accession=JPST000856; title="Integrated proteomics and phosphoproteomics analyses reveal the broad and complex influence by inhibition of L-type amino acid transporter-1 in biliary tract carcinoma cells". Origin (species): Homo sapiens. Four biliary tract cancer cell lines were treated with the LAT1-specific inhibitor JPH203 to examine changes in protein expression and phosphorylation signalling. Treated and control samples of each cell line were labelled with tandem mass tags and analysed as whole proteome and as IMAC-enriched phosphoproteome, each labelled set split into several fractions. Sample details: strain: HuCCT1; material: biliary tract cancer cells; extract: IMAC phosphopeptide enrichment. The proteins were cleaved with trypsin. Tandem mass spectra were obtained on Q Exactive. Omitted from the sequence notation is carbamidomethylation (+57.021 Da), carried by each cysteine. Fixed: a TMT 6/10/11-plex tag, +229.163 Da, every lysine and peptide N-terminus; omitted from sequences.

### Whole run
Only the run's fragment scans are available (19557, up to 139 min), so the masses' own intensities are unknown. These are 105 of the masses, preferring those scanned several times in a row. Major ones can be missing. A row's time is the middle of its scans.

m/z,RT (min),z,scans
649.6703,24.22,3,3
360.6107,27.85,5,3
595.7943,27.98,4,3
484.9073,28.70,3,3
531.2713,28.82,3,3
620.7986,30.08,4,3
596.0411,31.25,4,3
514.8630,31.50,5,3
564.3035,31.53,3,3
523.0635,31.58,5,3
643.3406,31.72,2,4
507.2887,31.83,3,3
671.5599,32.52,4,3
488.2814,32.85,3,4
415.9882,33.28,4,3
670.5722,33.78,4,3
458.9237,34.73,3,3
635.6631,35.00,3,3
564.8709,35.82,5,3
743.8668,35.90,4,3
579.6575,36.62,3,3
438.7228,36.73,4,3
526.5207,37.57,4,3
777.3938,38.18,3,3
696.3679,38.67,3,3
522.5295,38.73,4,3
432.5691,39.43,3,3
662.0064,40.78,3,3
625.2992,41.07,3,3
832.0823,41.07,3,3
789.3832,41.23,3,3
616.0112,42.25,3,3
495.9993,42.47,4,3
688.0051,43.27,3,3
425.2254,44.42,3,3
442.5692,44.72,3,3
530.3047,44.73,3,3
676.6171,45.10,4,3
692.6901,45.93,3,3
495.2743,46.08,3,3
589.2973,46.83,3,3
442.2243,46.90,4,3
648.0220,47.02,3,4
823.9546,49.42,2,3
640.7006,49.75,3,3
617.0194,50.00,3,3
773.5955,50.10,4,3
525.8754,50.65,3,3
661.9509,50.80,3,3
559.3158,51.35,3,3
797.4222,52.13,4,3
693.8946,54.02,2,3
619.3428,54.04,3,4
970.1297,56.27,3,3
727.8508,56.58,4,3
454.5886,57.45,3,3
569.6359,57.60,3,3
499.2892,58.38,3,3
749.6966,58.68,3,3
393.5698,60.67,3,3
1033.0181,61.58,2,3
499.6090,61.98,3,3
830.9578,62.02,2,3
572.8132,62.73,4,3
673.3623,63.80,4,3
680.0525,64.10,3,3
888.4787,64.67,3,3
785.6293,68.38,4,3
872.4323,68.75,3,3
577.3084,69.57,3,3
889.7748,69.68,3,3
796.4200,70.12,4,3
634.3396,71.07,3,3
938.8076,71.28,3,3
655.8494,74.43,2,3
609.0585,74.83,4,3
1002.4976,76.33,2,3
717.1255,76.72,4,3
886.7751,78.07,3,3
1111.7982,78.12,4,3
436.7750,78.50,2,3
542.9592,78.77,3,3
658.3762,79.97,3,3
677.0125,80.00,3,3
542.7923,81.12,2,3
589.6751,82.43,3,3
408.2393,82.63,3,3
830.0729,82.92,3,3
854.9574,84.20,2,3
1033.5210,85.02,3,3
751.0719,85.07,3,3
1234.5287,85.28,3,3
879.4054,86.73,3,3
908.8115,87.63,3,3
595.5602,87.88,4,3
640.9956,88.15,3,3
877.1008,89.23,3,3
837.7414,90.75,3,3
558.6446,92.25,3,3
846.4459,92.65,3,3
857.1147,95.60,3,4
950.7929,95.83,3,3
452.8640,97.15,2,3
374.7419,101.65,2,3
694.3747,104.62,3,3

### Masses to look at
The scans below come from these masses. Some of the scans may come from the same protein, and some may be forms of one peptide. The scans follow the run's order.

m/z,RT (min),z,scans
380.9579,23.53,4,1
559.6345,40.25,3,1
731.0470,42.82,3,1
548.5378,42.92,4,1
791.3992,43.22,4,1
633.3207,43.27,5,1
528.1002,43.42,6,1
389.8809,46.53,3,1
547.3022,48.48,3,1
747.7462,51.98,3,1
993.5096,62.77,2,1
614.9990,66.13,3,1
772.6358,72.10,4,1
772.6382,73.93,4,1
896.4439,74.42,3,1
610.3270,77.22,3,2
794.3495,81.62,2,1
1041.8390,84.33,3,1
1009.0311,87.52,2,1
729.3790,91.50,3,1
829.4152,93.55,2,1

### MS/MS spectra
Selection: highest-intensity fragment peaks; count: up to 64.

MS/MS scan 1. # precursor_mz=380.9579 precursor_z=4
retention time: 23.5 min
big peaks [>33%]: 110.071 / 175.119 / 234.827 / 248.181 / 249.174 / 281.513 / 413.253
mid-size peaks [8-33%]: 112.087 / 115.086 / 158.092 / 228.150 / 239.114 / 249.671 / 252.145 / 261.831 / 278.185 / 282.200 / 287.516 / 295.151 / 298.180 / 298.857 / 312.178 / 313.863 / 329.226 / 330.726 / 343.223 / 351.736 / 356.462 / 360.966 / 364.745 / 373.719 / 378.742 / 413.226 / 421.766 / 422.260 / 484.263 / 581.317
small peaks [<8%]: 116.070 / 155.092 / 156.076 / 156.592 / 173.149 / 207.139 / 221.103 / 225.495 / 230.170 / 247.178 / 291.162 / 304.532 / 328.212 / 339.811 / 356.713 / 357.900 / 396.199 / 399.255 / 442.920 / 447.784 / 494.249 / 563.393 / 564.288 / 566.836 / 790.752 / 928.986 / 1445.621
Interpreted peaks: no ion series assigned
Candidate: unassigned

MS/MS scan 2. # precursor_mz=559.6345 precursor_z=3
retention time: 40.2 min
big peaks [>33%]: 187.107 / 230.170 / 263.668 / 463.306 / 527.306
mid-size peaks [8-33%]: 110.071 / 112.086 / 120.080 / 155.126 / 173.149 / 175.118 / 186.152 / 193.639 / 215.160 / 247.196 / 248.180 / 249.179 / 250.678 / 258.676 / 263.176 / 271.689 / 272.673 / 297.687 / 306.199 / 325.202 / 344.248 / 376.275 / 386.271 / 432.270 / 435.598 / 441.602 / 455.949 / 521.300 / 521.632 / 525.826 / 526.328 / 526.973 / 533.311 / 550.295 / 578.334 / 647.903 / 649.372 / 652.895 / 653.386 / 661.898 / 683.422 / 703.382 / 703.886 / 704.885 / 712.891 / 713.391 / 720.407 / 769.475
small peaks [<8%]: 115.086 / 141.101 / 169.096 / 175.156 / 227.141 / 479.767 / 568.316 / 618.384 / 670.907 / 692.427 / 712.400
Interpreted peaks:
y1 +K 376.275
y2 +S 463.306
y3 +D 578.334
y4 +A 649.372
y5 +A 720.407
b1 +R 386.271
b1++ 193.639
b2++ +R 271.689
y5-NH3 703.382
b2-NH3++ 263.176
b3-H3PO4++ 306.199
parent-H3PO4+++ 526.973
immonium R-NH3 112.086
immonium F 120.080
tag ion 230.170
Candidate: RRS(+79.97)FTAADSK
Estimated confidence: 85%
Could also be: RRSFT(+79.97)AADSK (10%)
Source protein: Solute carrier family 66 member 2 (SLC66A2, Q8N2U9)

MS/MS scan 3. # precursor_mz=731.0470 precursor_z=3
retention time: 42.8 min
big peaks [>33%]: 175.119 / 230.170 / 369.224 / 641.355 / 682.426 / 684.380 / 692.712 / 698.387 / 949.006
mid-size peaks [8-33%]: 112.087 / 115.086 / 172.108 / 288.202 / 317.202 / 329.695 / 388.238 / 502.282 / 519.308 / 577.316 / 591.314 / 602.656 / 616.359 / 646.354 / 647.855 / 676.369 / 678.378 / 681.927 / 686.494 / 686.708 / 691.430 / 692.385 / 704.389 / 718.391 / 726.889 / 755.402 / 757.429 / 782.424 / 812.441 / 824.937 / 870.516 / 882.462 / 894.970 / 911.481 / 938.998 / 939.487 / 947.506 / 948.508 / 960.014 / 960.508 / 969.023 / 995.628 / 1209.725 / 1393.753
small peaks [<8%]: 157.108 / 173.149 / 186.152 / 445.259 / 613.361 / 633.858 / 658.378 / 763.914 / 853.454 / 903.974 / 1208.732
Interpreted peaks:
y1 +R 175.119
y2 +L 288.202
b1 +S 317.202
b2 +A 388.238
b3 +G 445.259
b4 +G 502.282
b5 +R 658.378
b5++ 329.695
b11++ 591.314
b12++ +L 647.855
b13++ +G 676.369
b14++ +T 726.889
b15++ +G 755.402
y1-H2O 157.108
b5-NH3 641.355
b8-NH3 882.462
b9-NH3 939.487
b16-NH3++ 824.937
b17-NH3++ 853.454
b19-H3PO4++ 960.014
parent-H3PO4+++ 698.387
immonium R-NH3 112.087
tag ion 230.170
b19-H3PO4++ isotope 960.508
Candidate: SAGGRPGSGPQLGTGRGT(+79.97)LR
Estimated confidence: 95%
Could also be: SAGGRPGSGPQLGT(+79.97)GRGTLR (5%)
Source protein: PDZ domain-containing protein GIPC1 (GIPC1, O14908)

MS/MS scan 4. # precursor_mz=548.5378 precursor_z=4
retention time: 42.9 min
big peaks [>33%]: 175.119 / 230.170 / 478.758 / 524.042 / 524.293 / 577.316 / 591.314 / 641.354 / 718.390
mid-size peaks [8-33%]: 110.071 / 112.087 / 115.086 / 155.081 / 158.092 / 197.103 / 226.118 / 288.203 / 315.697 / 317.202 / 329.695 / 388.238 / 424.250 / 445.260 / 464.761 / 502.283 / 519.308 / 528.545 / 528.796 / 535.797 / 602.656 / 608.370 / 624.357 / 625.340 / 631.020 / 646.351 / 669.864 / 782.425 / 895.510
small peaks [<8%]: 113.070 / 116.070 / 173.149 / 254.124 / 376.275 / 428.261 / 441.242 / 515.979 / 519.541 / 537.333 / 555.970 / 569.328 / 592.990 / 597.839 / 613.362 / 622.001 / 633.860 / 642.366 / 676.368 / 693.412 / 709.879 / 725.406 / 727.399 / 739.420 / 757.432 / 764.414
Same neutral mass as scan 3, in a different charge state and at about the same time. A modification may sit on another residue here, which would move the fragments between the two sites. The peaks in common include that scan's b2, b3, b4, b5++, b11++, b13++, y1 and y2.
Interpreted peaks:
y1 +R 175.119
y2 +L 288.203
b1 +S 317.202
b2 +A 388.238
b3 +G 445.260
b4 +G 502.283
b5++ +R 329.695
b9++ 478.758
b11++ +PQ 591.314
b13++ +LG 676.368
y1-NH3 158.092
y4-H2O 428.261
y6-NH3 642.366
y11-H3PO4++ 569.328
y12-H3PO4++ 597.839
y14-H3PO4++ 669.864
y15-H3PO4++ 718.390
b5-NH3 641.354
b8-H2O++ 441.242
parent-H3PO4++++ 524.042
PG internal 155.081
PQ internal 226.118
immonium R-NH3 112.087
tag ion 230.170
parent-H3PO4++++ isotope 524.293
Candidate: SAGGRPGSGPQLGT(+79.97)GRGTLR
Estimated confidence: 50%
Could also be: SAGGRPGSGPQLGTGRGT(+79.97)LR (45%)
Source protein: PDZ domain-containing protein GIPC1 (GIPC1, O14908)

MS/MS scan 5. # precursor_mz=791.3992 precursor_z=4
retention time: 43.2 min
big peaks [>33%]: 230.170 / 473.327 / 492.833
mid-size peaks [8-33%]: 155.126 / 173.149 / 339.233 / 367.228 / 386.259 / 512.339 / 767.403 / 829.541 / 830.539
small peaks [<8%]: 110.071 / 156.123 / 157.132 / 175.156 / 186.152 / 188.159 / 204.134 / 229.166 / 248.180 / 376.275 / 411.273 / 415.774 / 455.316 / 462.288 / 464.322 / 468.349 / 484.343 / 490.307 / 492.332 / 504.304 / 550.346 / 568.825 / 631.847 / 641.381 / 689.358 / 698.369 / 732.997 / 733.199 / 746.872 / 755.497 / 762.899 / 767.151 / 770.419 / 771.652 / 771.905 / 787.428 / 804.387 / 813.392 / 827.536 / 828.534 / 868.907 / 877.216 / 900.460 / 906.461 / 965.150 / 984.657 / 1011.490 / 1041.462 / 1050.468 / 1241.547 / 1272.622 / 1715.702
Interpreted peaks:
y1 +K 376.275
y2 +P 473.327
y4++ +PK 464.322
y5 +G 984.657
y5++ 492.833
b1 +H 367.228
b3++ +PK 411.273
b5++ +GE 504.304
b6++ +E 568.825
y2-H2O 455.316
b8-H3PO4++ 631.847
b9-H3PO4++ 689.358
b10-H3PO4++ 746.872
b11-H3PO4++ 804.387
b12-H3PO4++ 868.907
a1 339.233
PKG internal 512.339
PKGE internal 641.381
PKGEE internal 770.419
immonium H 110.071
tag ion 230.170
Candidate: HPKGEEGS(+79.97)DDDETENGPKPK
Estimated confidence: 99%
Source protein: RNA polymerase-associated protein CTR9 homolog (CTR9, Q6PD62)

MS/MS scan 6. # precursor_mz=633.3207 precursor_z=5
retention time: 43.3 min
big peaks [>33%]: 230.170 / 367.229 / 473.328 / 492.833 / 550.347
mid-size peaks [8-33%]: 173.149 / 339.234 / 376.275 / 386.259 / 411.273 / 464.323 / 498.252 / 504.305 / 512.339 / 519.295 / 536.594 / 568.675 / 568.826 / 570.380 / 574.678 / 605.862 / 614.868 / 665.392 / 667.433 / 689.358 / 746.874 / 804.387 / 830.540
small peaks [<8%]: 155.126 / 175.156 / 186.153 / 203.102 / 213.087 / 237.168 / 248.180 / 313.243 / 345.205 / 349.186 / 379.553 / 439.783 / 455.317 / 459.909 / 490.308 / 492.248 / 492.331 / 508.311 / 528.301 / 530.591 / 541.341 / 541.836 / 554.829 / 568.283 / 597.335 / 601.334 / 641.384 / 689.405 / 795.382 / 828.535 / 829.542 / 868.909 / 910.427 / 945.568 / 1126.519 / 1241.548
Same neutral mass as scan 5, at another charge and at about the same time. Shared peaks include scan 5's b1, b3++, b5++, b6++, y1, y2, y4++ and y5++.
Interpreted peaks:
y1 +K 376.275
y2 +P 473.328
y2++ 237.168
y4++ +PK 464.323
y5++ +G 492.833
b1 +H 367.229
b3++ +PK 411.273
b4++ +G 439.783
b5++ +E 504.305
b6++ +E 568.826
b6+++ 379.553
b7++ +G 597.335
y2-H2O 455.317
y6-NH3++ 541.341
y7-NH3++ 605.862
b9-H3PO4++ 689.358
b10-H3PO4++ 746.874
b11-H3PO4++ 804.387
b12-H3PO4++ 868.909
a1 339.234
PKG internal 512.339
PKGE internal 641.384
tag ion 230.170
Candidate: HPKGEEGS(+79.97)DDDETENGPKPK
Estimated confidence: 99%
Source protein: RNA polymerase-associated protein CTR9 homolog (CTR9, Q6PD62)

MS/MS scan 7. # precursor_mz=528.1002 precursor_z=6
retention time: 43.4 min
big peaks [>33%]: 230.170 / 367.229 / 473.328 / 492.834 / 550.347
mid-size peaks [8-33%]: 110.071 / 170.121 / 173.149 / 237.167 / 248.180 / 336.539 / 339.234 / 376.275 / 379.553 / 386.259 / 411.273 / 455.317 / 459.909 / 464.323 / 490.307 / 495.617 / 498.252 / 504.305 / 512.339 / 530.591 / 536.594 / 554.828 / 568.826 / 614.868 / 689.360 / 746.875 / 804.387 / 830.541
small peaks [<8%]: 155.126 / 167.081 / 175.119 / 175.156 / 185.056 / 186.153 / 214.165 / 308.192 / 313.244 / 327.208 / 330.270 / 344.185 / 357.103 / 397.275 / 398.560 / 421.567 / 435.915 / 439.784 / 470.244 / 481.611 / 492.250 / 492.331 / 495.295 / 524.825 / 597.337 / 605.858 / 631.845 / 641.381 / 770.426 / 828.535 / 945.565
Interpreted peaks:
y1 +K 376.275
y2 +P 473.328
y2++ 237.167
y4++ +PK 464.323
y5++ +G 492.834
b1 +H 367.229
b3++ +PK 411.273
b4++ +G 439.784
b5++ +E 504.305
b5+++ 336.539
b6++ +E 568.826
b6+++ 379.553
b7++ +G 597.337
b7+++ 398.560
y2-H2O 455.317
y7-NH3++ 605.858
b5-H2O++ 495.295
b8-H3PO4++ 631.845
b9-H3PO4++ 689.360
b10-H3PO4++ 746.875
b11-H3PO4++ 804.387
a1 339.234
PKG internal 512.339
PKGE internal 641.381
PKGEE internal 770.426
immonium H 110.071
tag ion 230.170
Candidate: HPKGEEGS(+79.97)DDDETENGPKPK at M+1
Estimated confidence: 95%
Source protein: RNA polymerase-associated protein CTR9 homolog (CTR9, Q6PD62)

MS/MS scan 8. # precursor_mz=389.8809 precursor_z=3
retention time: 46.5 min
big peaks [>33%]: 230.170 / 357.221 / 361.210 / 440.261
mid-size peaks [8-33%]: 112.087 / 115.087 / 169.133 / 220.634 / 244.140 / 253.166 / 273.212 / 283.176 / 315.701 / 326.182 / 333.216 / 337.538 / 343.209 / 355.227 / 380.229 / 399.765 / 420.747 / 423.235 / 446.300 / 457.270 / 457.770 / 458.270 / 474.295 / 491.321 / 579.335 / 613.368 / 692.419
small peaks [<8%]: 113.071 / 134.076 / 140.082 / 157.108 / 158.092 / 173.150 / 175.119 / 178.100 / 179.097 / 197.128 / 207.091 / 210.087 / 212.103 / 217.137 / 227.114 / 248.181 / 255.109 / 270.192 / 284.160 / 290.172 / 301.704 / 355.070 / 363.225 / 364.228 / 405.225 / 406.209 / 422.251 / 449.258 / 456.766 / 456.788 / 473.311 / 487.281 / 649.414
Interpreted peaks:
y1 +R 175.119
b1 +M 361.210
b2 +L 474.295
b3++ +R 315.701
b4++ +P 364.228
y1-H2O 157.108
y1-NH3 158.092
y2-H3PO4 244.140
y3-H3PO4 343.209
y4-H3PO4 440.261
y4-H3PO4++ 220.634
b3-NH3 613.368
a1 333.216
a2 446.300
parent-H3PO4+++ 357.221
PV-CO internal 169.133
PV internal 197.128
LR internal 270.192
immonium R-NH3 112.087
tag ion 230.170
Candidate: MLRPVS(+79.97)R
Estimated confidence: 99%
Source protein: F-actin-uncapping protein LRRC16A (CARMIL1, Q5VZK9)

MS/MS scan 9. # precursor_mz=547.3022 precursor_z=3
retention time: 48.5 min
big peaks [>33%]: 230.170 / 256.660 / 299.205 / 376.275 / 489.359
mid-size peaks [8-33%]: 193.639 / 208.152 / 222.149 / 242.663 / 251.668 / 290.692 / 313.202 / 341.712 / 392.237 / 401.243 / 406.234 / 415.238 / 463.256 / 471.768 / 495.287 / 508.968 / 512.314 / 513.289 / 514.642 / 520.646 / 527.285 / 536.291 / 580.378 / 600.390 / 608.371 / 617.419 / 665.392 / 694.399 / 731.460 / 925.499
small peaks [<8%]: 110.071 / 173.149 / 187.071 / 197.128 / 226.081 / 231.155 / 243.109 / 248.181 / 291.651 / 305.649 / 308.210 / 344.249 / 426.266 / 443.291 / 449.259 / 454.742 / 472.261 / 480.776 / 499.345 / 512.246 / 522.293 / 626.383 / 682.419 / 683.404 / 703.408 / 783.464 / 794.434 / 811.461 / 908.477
Interpreted peaks:
y1 +K 376.275
y2 +I 489.359
y3 +Q 617.419
y4 +N 731.460
b1++ +R 193.639
b2 +G 443.291
b2++ 222.149
b3++ +S(+79.97) 305.649
b7++ 512.246
y3-NH3 600.390
b2-NH3 426.266
b3-H3PO4 512.314
b3-H3PO4++ 256.660
b4-H3PO4++ 313.202
b5-H3PO4 682.419
b5-H3PO4++ 341.712
b6-H3PO4 811.461
b6-H3PO4++ 406.234
b7-H3PO4 925.499
b7-H3PO4++ 463.256
b8-H3PO4++ 527.285
parent-H3PO4+++ 514.642
GE internal 187.071
NQ internal 243.109
tag ion 230.170
Candidate: RGS(+79.97)IGENQIK
Estimated confidence: 99%
Source protein: a variant or close relative of Isoform 3 of Caldesmon (CALD1, Q05682-3)

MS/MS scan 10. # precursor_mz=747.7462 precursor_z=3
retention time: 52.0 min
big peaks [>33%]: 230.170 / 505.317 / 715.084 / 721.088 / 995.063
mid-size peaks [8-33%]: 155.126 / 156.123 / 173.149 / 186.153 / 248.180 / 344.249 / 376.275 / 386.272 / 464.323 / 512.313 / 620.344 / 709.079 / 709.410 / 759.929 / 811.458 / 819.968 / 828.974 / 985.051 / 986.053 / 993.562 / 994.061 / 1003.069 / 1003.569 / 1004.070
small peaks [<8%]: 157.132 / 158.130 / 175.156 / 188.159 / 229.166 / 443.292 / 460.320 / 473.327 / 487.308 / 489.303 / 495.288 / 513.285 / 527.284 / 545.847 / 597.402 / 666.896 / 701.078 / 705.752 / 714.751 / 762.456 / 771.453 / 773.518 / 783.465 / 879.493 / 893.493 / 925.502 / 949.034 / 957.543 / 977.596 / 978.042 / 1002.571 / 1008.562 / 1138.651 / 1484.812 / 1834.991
Interpreted peaks:
y1 +K 376.275
y2 +E 505.317
y3 +D 620.344
y4 +K 977.596
y4++ 489.303
y5++ +I 545.847
y7++ +NQ 666.896
y9++ +GE 759.929
b1 +R 386.272
b2 +G 443.292
y2-H2O 487.308
y12-H3PO4++ 879.493
b3-H3PO4 512.313
b7-H3PO4 925.502
b8-H3PO4++ 527.284
b10-H3PO4++ 762.456
b11-H3PO4++ 819.968
parent-H3PO4+++ 715.084
tag ion 230.170
Candidate: RGS(+79.97)IGENQIKDEK
Estimated confidence: 99%
Source protein: a variant or close relative of Isoform 3 of Caldesmon (CALD1, Q05682-3)

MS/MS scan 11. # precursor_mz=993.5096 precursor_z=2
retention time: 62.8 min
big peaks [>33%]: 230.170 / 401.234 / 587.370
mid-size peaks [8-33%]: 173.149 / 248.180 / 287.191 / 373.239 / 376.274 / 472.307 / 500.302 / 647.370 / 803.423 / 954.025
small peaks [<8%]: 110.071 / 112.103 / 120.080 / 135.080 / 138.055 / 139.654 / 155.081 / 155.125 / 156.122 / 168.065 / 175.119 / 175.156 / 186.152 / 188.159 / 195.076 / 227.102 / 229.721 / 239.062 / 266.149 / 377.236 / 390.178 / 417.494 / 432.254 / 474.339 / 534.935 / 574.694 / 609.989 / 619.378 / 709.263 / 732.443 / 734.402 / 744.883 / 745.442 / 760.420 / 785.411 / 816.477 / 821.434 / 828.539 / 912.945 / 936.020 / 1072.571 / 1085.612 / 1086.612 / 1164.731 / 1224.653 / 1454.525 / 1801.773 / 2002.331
Interpreted peaks:
y1 +K 376.274
y3 +PN 587.370
y5 +GT 745.442
y6 +A 816.477
y9 +PTA 1085.612
b1 +G 287.191
b2 +N 401.234
b3 +V 500.302
b4 +F 647.370
b5 +S 734.402
b6-H3PO4 803.423
a2 373.239
a3 472.307
a4 619.378
immonium F 120.080
tag ion 230.170
y9 isotope 1086.612
Candidate: GNVFSS(+79.97)PTAAGTPNK
Estimated confidence: 90%
Could also be: GNVFSSPT(+79.97)AAGTPNK (5%)
Source protein: Isoform 3 of Caldesmon (CALD1, Q05682-3) (or a close relative)

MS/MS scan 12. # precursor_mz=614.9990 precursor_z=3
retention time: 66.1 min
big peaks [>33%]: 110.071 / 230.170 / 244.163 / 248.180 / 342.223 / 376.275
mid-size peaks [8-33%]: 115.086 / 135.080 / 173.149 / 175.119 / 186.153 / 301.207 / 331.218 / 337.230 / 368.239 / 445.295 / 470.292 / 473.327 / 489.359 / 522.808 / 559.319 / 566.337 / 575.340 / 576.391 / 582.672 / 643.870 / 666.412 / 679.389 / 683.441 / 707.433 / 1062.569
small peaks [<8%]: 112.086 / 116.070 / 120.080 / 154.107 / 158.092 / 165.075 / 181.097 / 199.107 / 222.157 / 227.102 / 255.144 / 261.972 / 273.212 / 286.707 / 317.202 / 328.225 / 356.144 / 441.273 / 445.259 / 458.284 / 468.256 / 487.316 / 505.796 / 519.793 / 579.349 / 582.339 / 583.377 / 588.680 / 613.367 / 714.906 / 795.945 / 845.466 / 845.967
Interpreted peaks:
y1 +K 376.275
y2 +L 489.359
y3 +S 576.391
y4 +M 707.433
y7 +PEE 1062.569
b1 +T 331.218
b2 +R 487.316
b2++ 244.163
b2-NH3 470.292
b3-NH3 583.377
b4-H3PO4 683.441
b4-H3PO4++ 342.223
b7-H3PO4++ 519.793
parent-H3PO4+++ 582.339
PEE internal 356.144
immonium R-NH3 112.086
tag ion 230.170
Candidate: TRIT(+79.97)PEEMSLK
Estimated confidence: 99%
Source protein: Serine-rich coiled-coil domain-containing protein 2 (CCSER2, Q9H7U1)

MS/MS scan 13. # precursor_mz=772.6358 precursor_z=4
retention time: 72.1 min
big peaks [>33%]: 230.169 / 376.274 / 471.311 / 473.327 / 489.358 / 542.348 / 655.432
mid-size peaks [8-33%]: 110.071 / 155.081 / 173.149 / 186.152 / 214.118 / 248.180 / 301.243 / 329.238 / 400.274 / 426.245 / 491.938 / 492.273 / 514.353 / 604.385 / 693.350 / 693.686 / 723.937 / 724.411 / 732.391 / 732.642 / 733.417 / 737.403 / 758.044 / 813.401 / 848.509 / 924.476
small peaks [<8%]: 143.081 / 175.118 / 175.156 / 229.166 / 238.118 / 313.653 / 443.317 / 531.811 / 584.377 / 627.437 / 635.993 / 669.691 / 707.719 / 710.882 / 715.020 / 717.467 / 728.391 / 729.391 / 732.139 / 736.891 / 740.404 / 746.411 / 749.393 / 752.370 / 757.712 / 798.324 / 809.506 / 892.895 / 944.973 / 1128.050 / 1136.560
Interpreted peaks:
y1 +K 376.274
y2 +I 489.358
y3 +D 604.385
y4 +I 717.467
y5 +M 848.509
b1 +V 329.238
b2 +A 400.274
b3 +A 471.311
b4 +A 542.348
b5 +L 655.432
b7 +PG 809.506
y10-H3PO4++ 737.403
a1 301.243
a3 443.317
a4 514.353
a5 627.437
AA internal 143.081
PG internal 155.081
AAA internal 214.118
tag ion 230.169
Candidate: VAAALPGM(+15.99)ESTQDRS(+79.97)REDMIDIK
Estimated confidence: 40%
Could also be: VAAALPGM(+15.99)ES(+79.97)TQDRSREDMIDIK (35%); VAAALPGM(+15.99)EST(+79.97)QDRSREDMIDIK (20%)
Source protein: Ras-related protein Rab-6A (RAB6A, P20340)

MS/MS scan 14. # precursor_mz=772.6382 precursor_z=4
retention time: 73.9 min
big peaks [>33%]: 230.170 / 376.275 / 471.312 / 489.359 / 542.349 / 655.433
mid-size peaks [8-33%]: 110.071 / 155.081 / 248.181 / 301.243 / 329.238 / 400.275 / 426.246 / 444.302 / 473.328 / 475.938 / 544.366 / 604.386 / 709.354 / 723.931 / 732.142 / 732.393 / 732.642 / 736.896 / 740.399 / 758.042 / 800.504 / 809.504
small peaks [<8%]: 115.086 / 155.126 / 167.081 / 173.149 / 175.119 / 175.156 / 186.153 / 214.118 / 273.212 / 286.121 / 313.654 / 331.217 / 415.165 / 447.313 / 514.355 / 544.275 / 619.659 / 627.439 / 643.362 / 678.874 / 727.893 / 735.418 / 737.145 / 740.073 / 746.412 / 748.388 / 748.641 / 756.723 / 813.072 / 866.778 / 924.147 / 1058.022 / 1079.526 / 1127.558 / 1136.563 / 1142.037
Interpreted peaks:
y1 +K 376.275
y2 +I 489.359
y3 +D 604.386
y10++ 746.412
b1 +V 329.238
b2 +A 400.275
b3 +A 471.312
b4 +A 542.349
b5 +L 655.433
b7 +PG 809.504
a1 301.243
a4 514.355
a5 627.439
AAA internal 214.118
tag ion 230.170
Candidate: VAAALPGM(+15.99)EST(+79.97)QDRSREDMIDIK
Estimated confidence: 55%
Could also be: VAAALPGMES(+79.97)TQDRSREDM(+15.99)IDIK (15%); VAAALPGMESTQDRS(+79.97)REDM(+15.99)IDIK (10%); VAAALPGMEST(+79.97)QDRSREDM(+15.99)IDIK (10%)
Source protein: Ras-related protein Rab-6A (RAB6A, P20340)

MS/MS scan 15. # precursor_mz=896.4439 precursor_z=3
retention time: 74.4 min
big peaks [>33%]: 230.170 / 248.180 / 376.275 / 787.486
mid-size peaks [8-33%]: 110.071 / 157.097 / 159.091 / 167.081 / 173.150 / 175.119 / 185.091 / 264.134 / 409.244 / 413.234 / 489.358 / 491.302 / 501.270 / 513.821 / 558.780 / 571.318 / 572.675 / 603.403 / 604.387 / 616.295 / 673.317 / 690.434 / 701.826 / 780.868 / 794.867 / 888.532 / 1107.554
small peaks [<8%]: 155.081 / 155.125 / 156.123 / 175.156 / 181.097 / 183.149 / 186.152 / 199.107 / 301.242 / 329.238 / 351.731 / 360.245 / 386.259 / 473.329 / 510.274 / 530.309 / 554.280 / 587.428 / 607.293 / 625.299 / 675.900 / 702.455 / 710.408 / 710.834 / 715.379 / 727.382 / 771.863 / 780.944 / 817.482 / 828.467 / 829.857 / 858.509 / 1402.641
Interpreted peaks:
y1 +K 376.275
y2 +I 489.358
y3 +N 603.403
y4 +S 690.434
y5 +P 787.486
y6 +T 888.532
b1 +K 587.428
b2 +D 702.455
b2++ 351.731
b3 +D 817.482
b3++ 409.244
b5-H3PO4++ 501.270
b6-H3PO4++ 558.780
b7-H3PO4++ 616.295
b9-H3PO4++ 673.317
b10-H3PO4 1402.641
b10-H3PO4++ 701.826
b11-H3PO4++ 794.867
PS-CO internal 157.097
PS-H2O internal 167.081
TP-H2O internal 181.097
PS internal 185.091
TP internal 199.107
immonium W 159.091
tag ion 230.170
Candidate: KDDS(+79.97)DDDGGGWITPSNIK
Estimated confidence: 99%
Source protein: RNA-binding protein NOB1 (NOB1, Q9ULX3)

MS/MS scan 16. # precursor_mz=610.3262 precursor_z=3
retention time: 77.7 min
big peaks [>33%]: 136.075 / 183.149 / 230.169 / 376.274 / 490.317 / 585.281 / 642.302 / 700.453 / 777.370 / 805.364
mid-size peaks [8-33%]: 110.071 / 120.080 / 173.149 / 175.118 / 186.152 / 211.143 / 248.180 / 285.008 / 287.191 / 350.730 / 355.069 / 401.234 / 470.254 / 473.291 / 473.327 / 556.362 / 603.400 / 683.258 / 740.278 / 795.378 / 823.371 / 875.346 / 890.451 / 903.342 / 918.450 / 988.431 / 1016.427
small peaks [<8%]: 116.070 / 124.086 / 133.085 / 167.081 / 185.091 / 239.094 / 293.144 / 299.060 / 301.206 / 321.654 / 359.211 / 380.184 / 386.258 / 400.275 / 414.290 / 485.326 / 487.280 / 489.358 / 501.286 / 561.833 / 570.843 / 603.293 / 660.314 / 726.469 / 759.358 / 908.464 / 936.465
Interpreted peaks:
y1 +K 376.274
y2 +N 490.317
y3 +I 603.400
y4 +P 700.453
y4++ 350.730
b1 +G 287.191
b2 +N 401.234
b4 +S(+79.97)D 683.258
b5 +G 740.278
b6 +Y 903.342
b7 +I 1016.427
y2-NH3 473.291
b3-H3PO4 470.254
b4-H3PO4 585.281
b5-H3PO4 642.302
b6-H3PO4 805.364
b7-H3PO4 918.450
a6 875.346
a7 988.431
IP-CO internal 183.149
IP internal 211.143
immonium Y 136.075
tag ion 230.169
Candidate: GNS(+79.97)DGYIIPINK
Estimated confidence: 99%
Source protein: Adhesion G protein-coupled receptor L2 (ADGRL2, O95490)

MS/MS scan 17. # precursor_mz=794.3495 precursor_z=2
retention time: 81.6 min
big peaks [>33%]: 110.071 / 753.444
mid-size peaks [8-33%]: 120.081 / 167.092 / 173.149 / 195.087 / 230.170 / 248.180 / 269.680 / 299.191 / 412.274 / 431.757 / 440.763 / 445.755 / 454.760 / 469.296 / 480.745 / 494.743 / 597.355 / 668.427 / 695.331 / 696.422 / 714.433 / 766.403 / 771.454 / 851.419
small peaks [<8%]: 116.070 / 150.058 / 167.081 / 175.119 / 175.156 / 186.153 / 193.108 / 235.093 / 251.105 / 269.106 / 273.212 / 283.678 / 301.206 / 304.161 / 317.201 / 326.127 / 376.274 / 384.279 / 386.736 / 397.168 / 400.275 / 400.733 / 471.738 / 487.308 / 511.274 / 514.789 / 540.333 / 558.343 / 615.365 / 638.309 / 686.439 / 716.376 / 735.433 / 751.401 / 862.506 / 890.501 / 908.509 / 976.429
Interpreted peaks:
y1 +M 150.058
y2 +T 251.105
b1 +S(+79.97) 397.168
b3 +IQ 638.309
b4 +G 695.331
b6 +VG 851.419
b7++ +H 494.743
b2-H3PO4 412.274
b3-H3PO4 540.333
b4-H3PO4 597.355
b5-H3PO4 696.422
b6-H3PO4 753.444
b7-H3PO4 890.501
b7-H3PO4++ 445.755
b8-H3PO4++ 511.274
GH-CO internal 167.092
GH internal 195.087
HM internal 269.106
GHM internal 326.127
immonium H 110.071
tag ion 230.170
Candidate: S(+79.97)IQGVGHMMSTM
Estimated confidence: 99%
Source protein: Inositol 1,4,5-trisphosphate-gated calcium channel ITPR3 (ITPR3, Q14573)

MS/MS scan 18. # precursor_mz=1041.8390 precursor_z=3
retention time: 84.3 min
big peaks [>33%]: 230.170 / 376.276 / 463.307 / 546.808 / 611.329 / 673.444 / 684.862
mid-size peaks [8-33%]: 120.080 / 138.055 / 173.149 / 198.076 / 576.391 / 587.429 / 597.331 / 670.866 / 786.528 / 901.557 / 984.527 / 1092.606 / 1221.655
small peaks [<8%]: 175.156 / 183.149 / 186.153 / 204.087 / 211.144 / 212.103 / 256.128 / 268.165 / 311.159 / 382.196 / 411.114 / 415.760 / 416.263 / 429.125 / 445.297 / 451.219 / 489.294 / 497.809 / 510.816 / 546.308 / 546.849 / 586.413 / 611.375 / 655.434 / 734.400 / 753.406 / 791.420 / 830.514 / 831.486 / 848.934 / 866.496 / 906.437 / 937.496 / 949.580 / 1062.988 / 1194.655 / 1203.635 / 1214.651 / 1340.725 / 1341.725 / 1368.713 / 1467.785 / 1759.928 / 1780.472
Interpreted peaks:
y1 +K 376.276
y2 +S 463.307
y3 +I 576.391
y4 +P 673.444
y5 +L 786.528
y6 +D 901.557
b1 +K 587.429
b4 +GGE 830.514
b4++ 415.760
b5++ +F 489.294
b6 +D 1092.606
b6++ 546.808
b7 +E 1221.655
b7++ 611.329
b8 +F 1368.713
b8++ 684.862
b9 +V 1467.785
b9++ 734.400
b10++ +N 791.420
b11++ +D 848.934
b12++ +D 906.437
y2-H2O 445.297
y4-H2O 655.434
y9-H3PO4 1214.651
b7-H2O 1203.635
b15-H3PO4++ 1062.988
a8 1340.725
LP-CO internal 183.149
LP internal 211.144
immonium F 120.080
tag ion 230.170
a8 isotope 1341.725
Candidate: KGGEFDEFVNDDT(+79.97)DDDLPISK
Estimated confidence: 99%
Source protein: RNA polymerase-associated protein CTR9 homolog (CTR9, Q6PD62)

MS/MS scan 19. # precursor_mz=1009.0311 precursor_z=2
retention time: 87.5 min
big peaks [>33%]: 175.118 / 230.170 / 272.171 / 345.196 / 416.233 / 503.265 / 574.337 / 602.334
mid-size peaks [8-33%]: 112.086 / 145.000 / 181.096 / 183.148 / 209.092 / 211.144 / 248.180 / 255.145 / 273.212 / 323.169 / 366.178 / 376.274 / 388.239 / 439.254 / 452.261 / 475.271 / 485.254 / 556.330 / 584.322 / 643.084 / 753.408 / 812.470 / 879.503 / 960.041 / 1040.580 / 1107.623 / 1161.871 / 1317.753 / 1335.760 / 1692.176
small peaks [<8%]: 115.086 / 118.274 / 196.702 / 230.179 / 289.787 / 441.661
Interpreted peaks:
y1 +R 175.118
y2 +P 272.171
b1 +D 345.196
b2 +A 416.233
b3 +S 503.265
b4 +V 602.334
b6 +PL 812.470
b8 +ID 1040.580
y2-NH3 255.145
y4-H3PO4 452.261
y8-H3PO4 879.503
y10-H3PO4 1107.623
y12-H3PO4 1317.753
b3-H2O 485.254
b4-H2O 584.322
a2 388.239
a3 475.271
a4 574.337
parent-H3PO4++ 960.041
PL-CO internal 183.148
PL internal 211.144
PLID internal 439.254
immonium R-NH3 112.086
tag ion 230.170
Candidate: DASVPLIDVTNLPT(+79.97)PR
Estimated confidence: 98%
Source protein: Exocyst complex component 4 (EXOC4, Q96A65)

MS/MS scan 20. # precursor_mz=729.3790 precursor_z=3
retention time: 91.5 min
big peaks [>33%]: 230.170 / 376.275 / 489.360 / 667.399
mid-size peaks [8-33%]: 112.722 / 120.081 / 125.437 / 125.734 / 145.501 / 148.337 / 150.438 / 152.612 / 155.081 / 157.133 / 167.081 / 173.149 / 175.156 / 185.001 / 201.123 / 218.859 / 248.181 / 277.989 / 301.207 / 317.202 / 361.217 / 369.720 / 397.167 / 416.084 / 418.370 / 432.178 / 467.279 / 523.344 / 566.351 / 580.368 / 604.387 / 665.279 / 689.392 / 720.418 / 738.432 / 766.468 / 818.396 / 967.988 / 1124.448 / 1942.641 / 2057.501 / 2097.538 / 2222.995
Interpreted peaks:
y1 +K 376.275
y2 +F 523.344
y3 +G 580.368
y4 +S 667.399
y5 +V 766.468
b1 +S 317.202
y7-NH3++ 467.279
immonium F 120.081
tag ion 230.170
Candidate: SPGGGS(+79.97)EANGLALVSGFK
Estimated confidence: 55%
Could also be: S(+79.97)PGGGSEANGLALVSGFK (35%)
Source protein: Tight junction protein ZO-3 (TJP3, O95049)

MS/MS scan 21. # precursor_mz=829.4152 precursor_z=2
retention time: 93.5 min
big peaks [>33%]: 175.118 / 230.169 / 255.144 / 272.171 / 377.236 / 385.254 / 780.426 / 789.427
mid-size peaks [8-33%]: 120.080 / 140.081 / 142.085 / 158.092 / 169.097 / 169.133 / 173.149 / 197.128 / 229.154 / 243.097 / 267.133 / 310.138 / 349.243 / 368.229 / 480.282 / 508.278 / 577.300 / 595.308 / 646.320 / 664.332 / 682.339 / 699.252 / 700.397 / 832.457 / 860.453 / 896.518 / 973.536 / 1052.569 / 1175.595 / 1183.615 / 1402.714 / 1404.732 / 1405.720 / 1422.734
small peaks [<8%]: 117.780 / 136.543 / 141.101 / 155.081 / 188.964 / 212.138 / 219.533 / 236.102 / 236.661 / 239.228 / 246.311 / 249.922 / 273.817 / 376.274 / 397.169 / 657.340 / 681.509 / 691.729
Interpreted peaks:
y1 +R 175.118
y2 +P 272.171
y3 +L 385.254
y6 +LSD 700.397
y8 +PV 896.518
b1 +F 377.236
b2 +M 508.278
b3 +S 595.308
y1-NH3 158.092
y2-NH3 255.144
y3-NH3 368.229
y10-H3PO4 1052.569
y11-H3PO4 1183.615
b3-H2O 577.300
b4-H3PO4 664.332
b6-H3PO4 860.453
b7-H3PO4 973.536
b9-H3PO4 1175.595
a1 349.243
a2 480.282
parent-H3PO4++ 780.426
PV-CO internal 169.133
PV internal 197.128
immonium F 120.080
tag ion 230.169
Candidate: FMSS(+79.97)PVLSDLPR
Estimated confidence: 95%
Source protein: Proline-rich protein 5-like (PRR5L, Q6MZQ0)

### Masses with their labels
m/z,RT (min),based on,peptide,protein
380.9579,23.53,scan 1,unlabelled,-
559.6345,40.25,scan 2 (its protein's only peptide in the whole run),RRS(+79.97)FTAADSK (site uncertain),SLC66A2 (rests on one peptide)
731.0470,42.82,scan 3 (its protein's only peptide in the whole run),SAGGRPGSGPQLGTGRGT(+79.97)LR (site uncertain),GIPC1 (rests on one peptide)
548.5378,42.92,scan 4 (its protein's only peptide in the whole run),SAGGRPGSGPQLGT(+79.97)GRGTLR (site uncertain),GIPC1 (rests on one peptide)
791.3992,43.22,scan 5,HPKGEEGS(+79.97)DDDETENGPKPK,CTR9
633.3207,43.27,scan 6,HPKGEEGS(+79.97)DDDETENGPKPK,CTR9
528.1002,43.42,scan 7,HPKGEEGS(+79.97)DDDETENGPKPK at M+1,CTR9
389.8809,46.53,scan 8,MLRPVS(+79.97)R,CARMIL1
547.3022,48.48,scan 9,RGS(+79.97)IGENQIK,a variant or close relative of CALD1
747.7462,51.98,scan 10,RGS(+79.97)IGENQIKDEK,a variant or close relative of CALD1
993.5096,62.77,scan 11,GNVFSS(+79.97)PTAAGTPNK (site uncertain),CALD1 (or a close relative)
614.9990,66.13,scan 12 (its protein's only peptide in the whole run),TRIT(+79.97)PEEMSLK,CCSER2 (rests on one peptide)
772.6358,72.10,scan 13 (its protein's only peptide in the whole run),VAAALPGM(+15.99)ESTQDRS(+79.97)REDMIDIK (site uncertain),RAB6A (rests on one peptide)
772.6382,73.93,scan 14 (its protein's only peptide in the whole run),VAAALPGM(+15.99)EST(+79.97)QDRSREDMIDIK (site uncertain),RAB6A (rests on one peptide)
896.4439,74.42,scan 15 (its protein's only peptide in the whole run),KDDS(+79.97)DDDGGGWITPSNIK,NOB1 (rests on one peptide)
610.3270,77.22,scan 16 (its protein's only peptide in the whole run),GNS(+79.97)DGYIIPINK,ADGRL2 (rests on one peptide)
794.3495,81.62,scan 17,S(+79.97)IQGVGHMMSTM,ITPR3
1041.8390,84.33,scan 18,KGGEFDEFVNDDT(+79.97)DDDLPISK,CTR9
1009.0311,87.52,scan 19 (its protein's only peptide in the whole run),DASVPLIDVTNLPT(+79.97)PR,EXOC4 (rests on one peptide)
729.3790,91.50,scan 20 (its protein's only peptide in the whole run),SPGGGS(+79.97)EANGLALVSGFK (site uncertain),TJP3 (rests on one peptide)
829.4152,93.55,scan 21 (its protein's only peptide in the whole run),FMSS(+79.97)PVLSDLPR,PRR5L (rests on one peptide)

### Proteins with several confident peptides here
- Scans 5, 6, 7 and 18: 2 peptides of RNA polymerase-associated protein CTR9 homolog (CTR9, Q6PD62). These scans cover residues 913-933 and 963-982 of its 1173 residues.
- Scans 9, 10 and 11: 3 peptides of Isoform 3 of Caldesmon (CALD1, Q05682-3) or of its close relatives.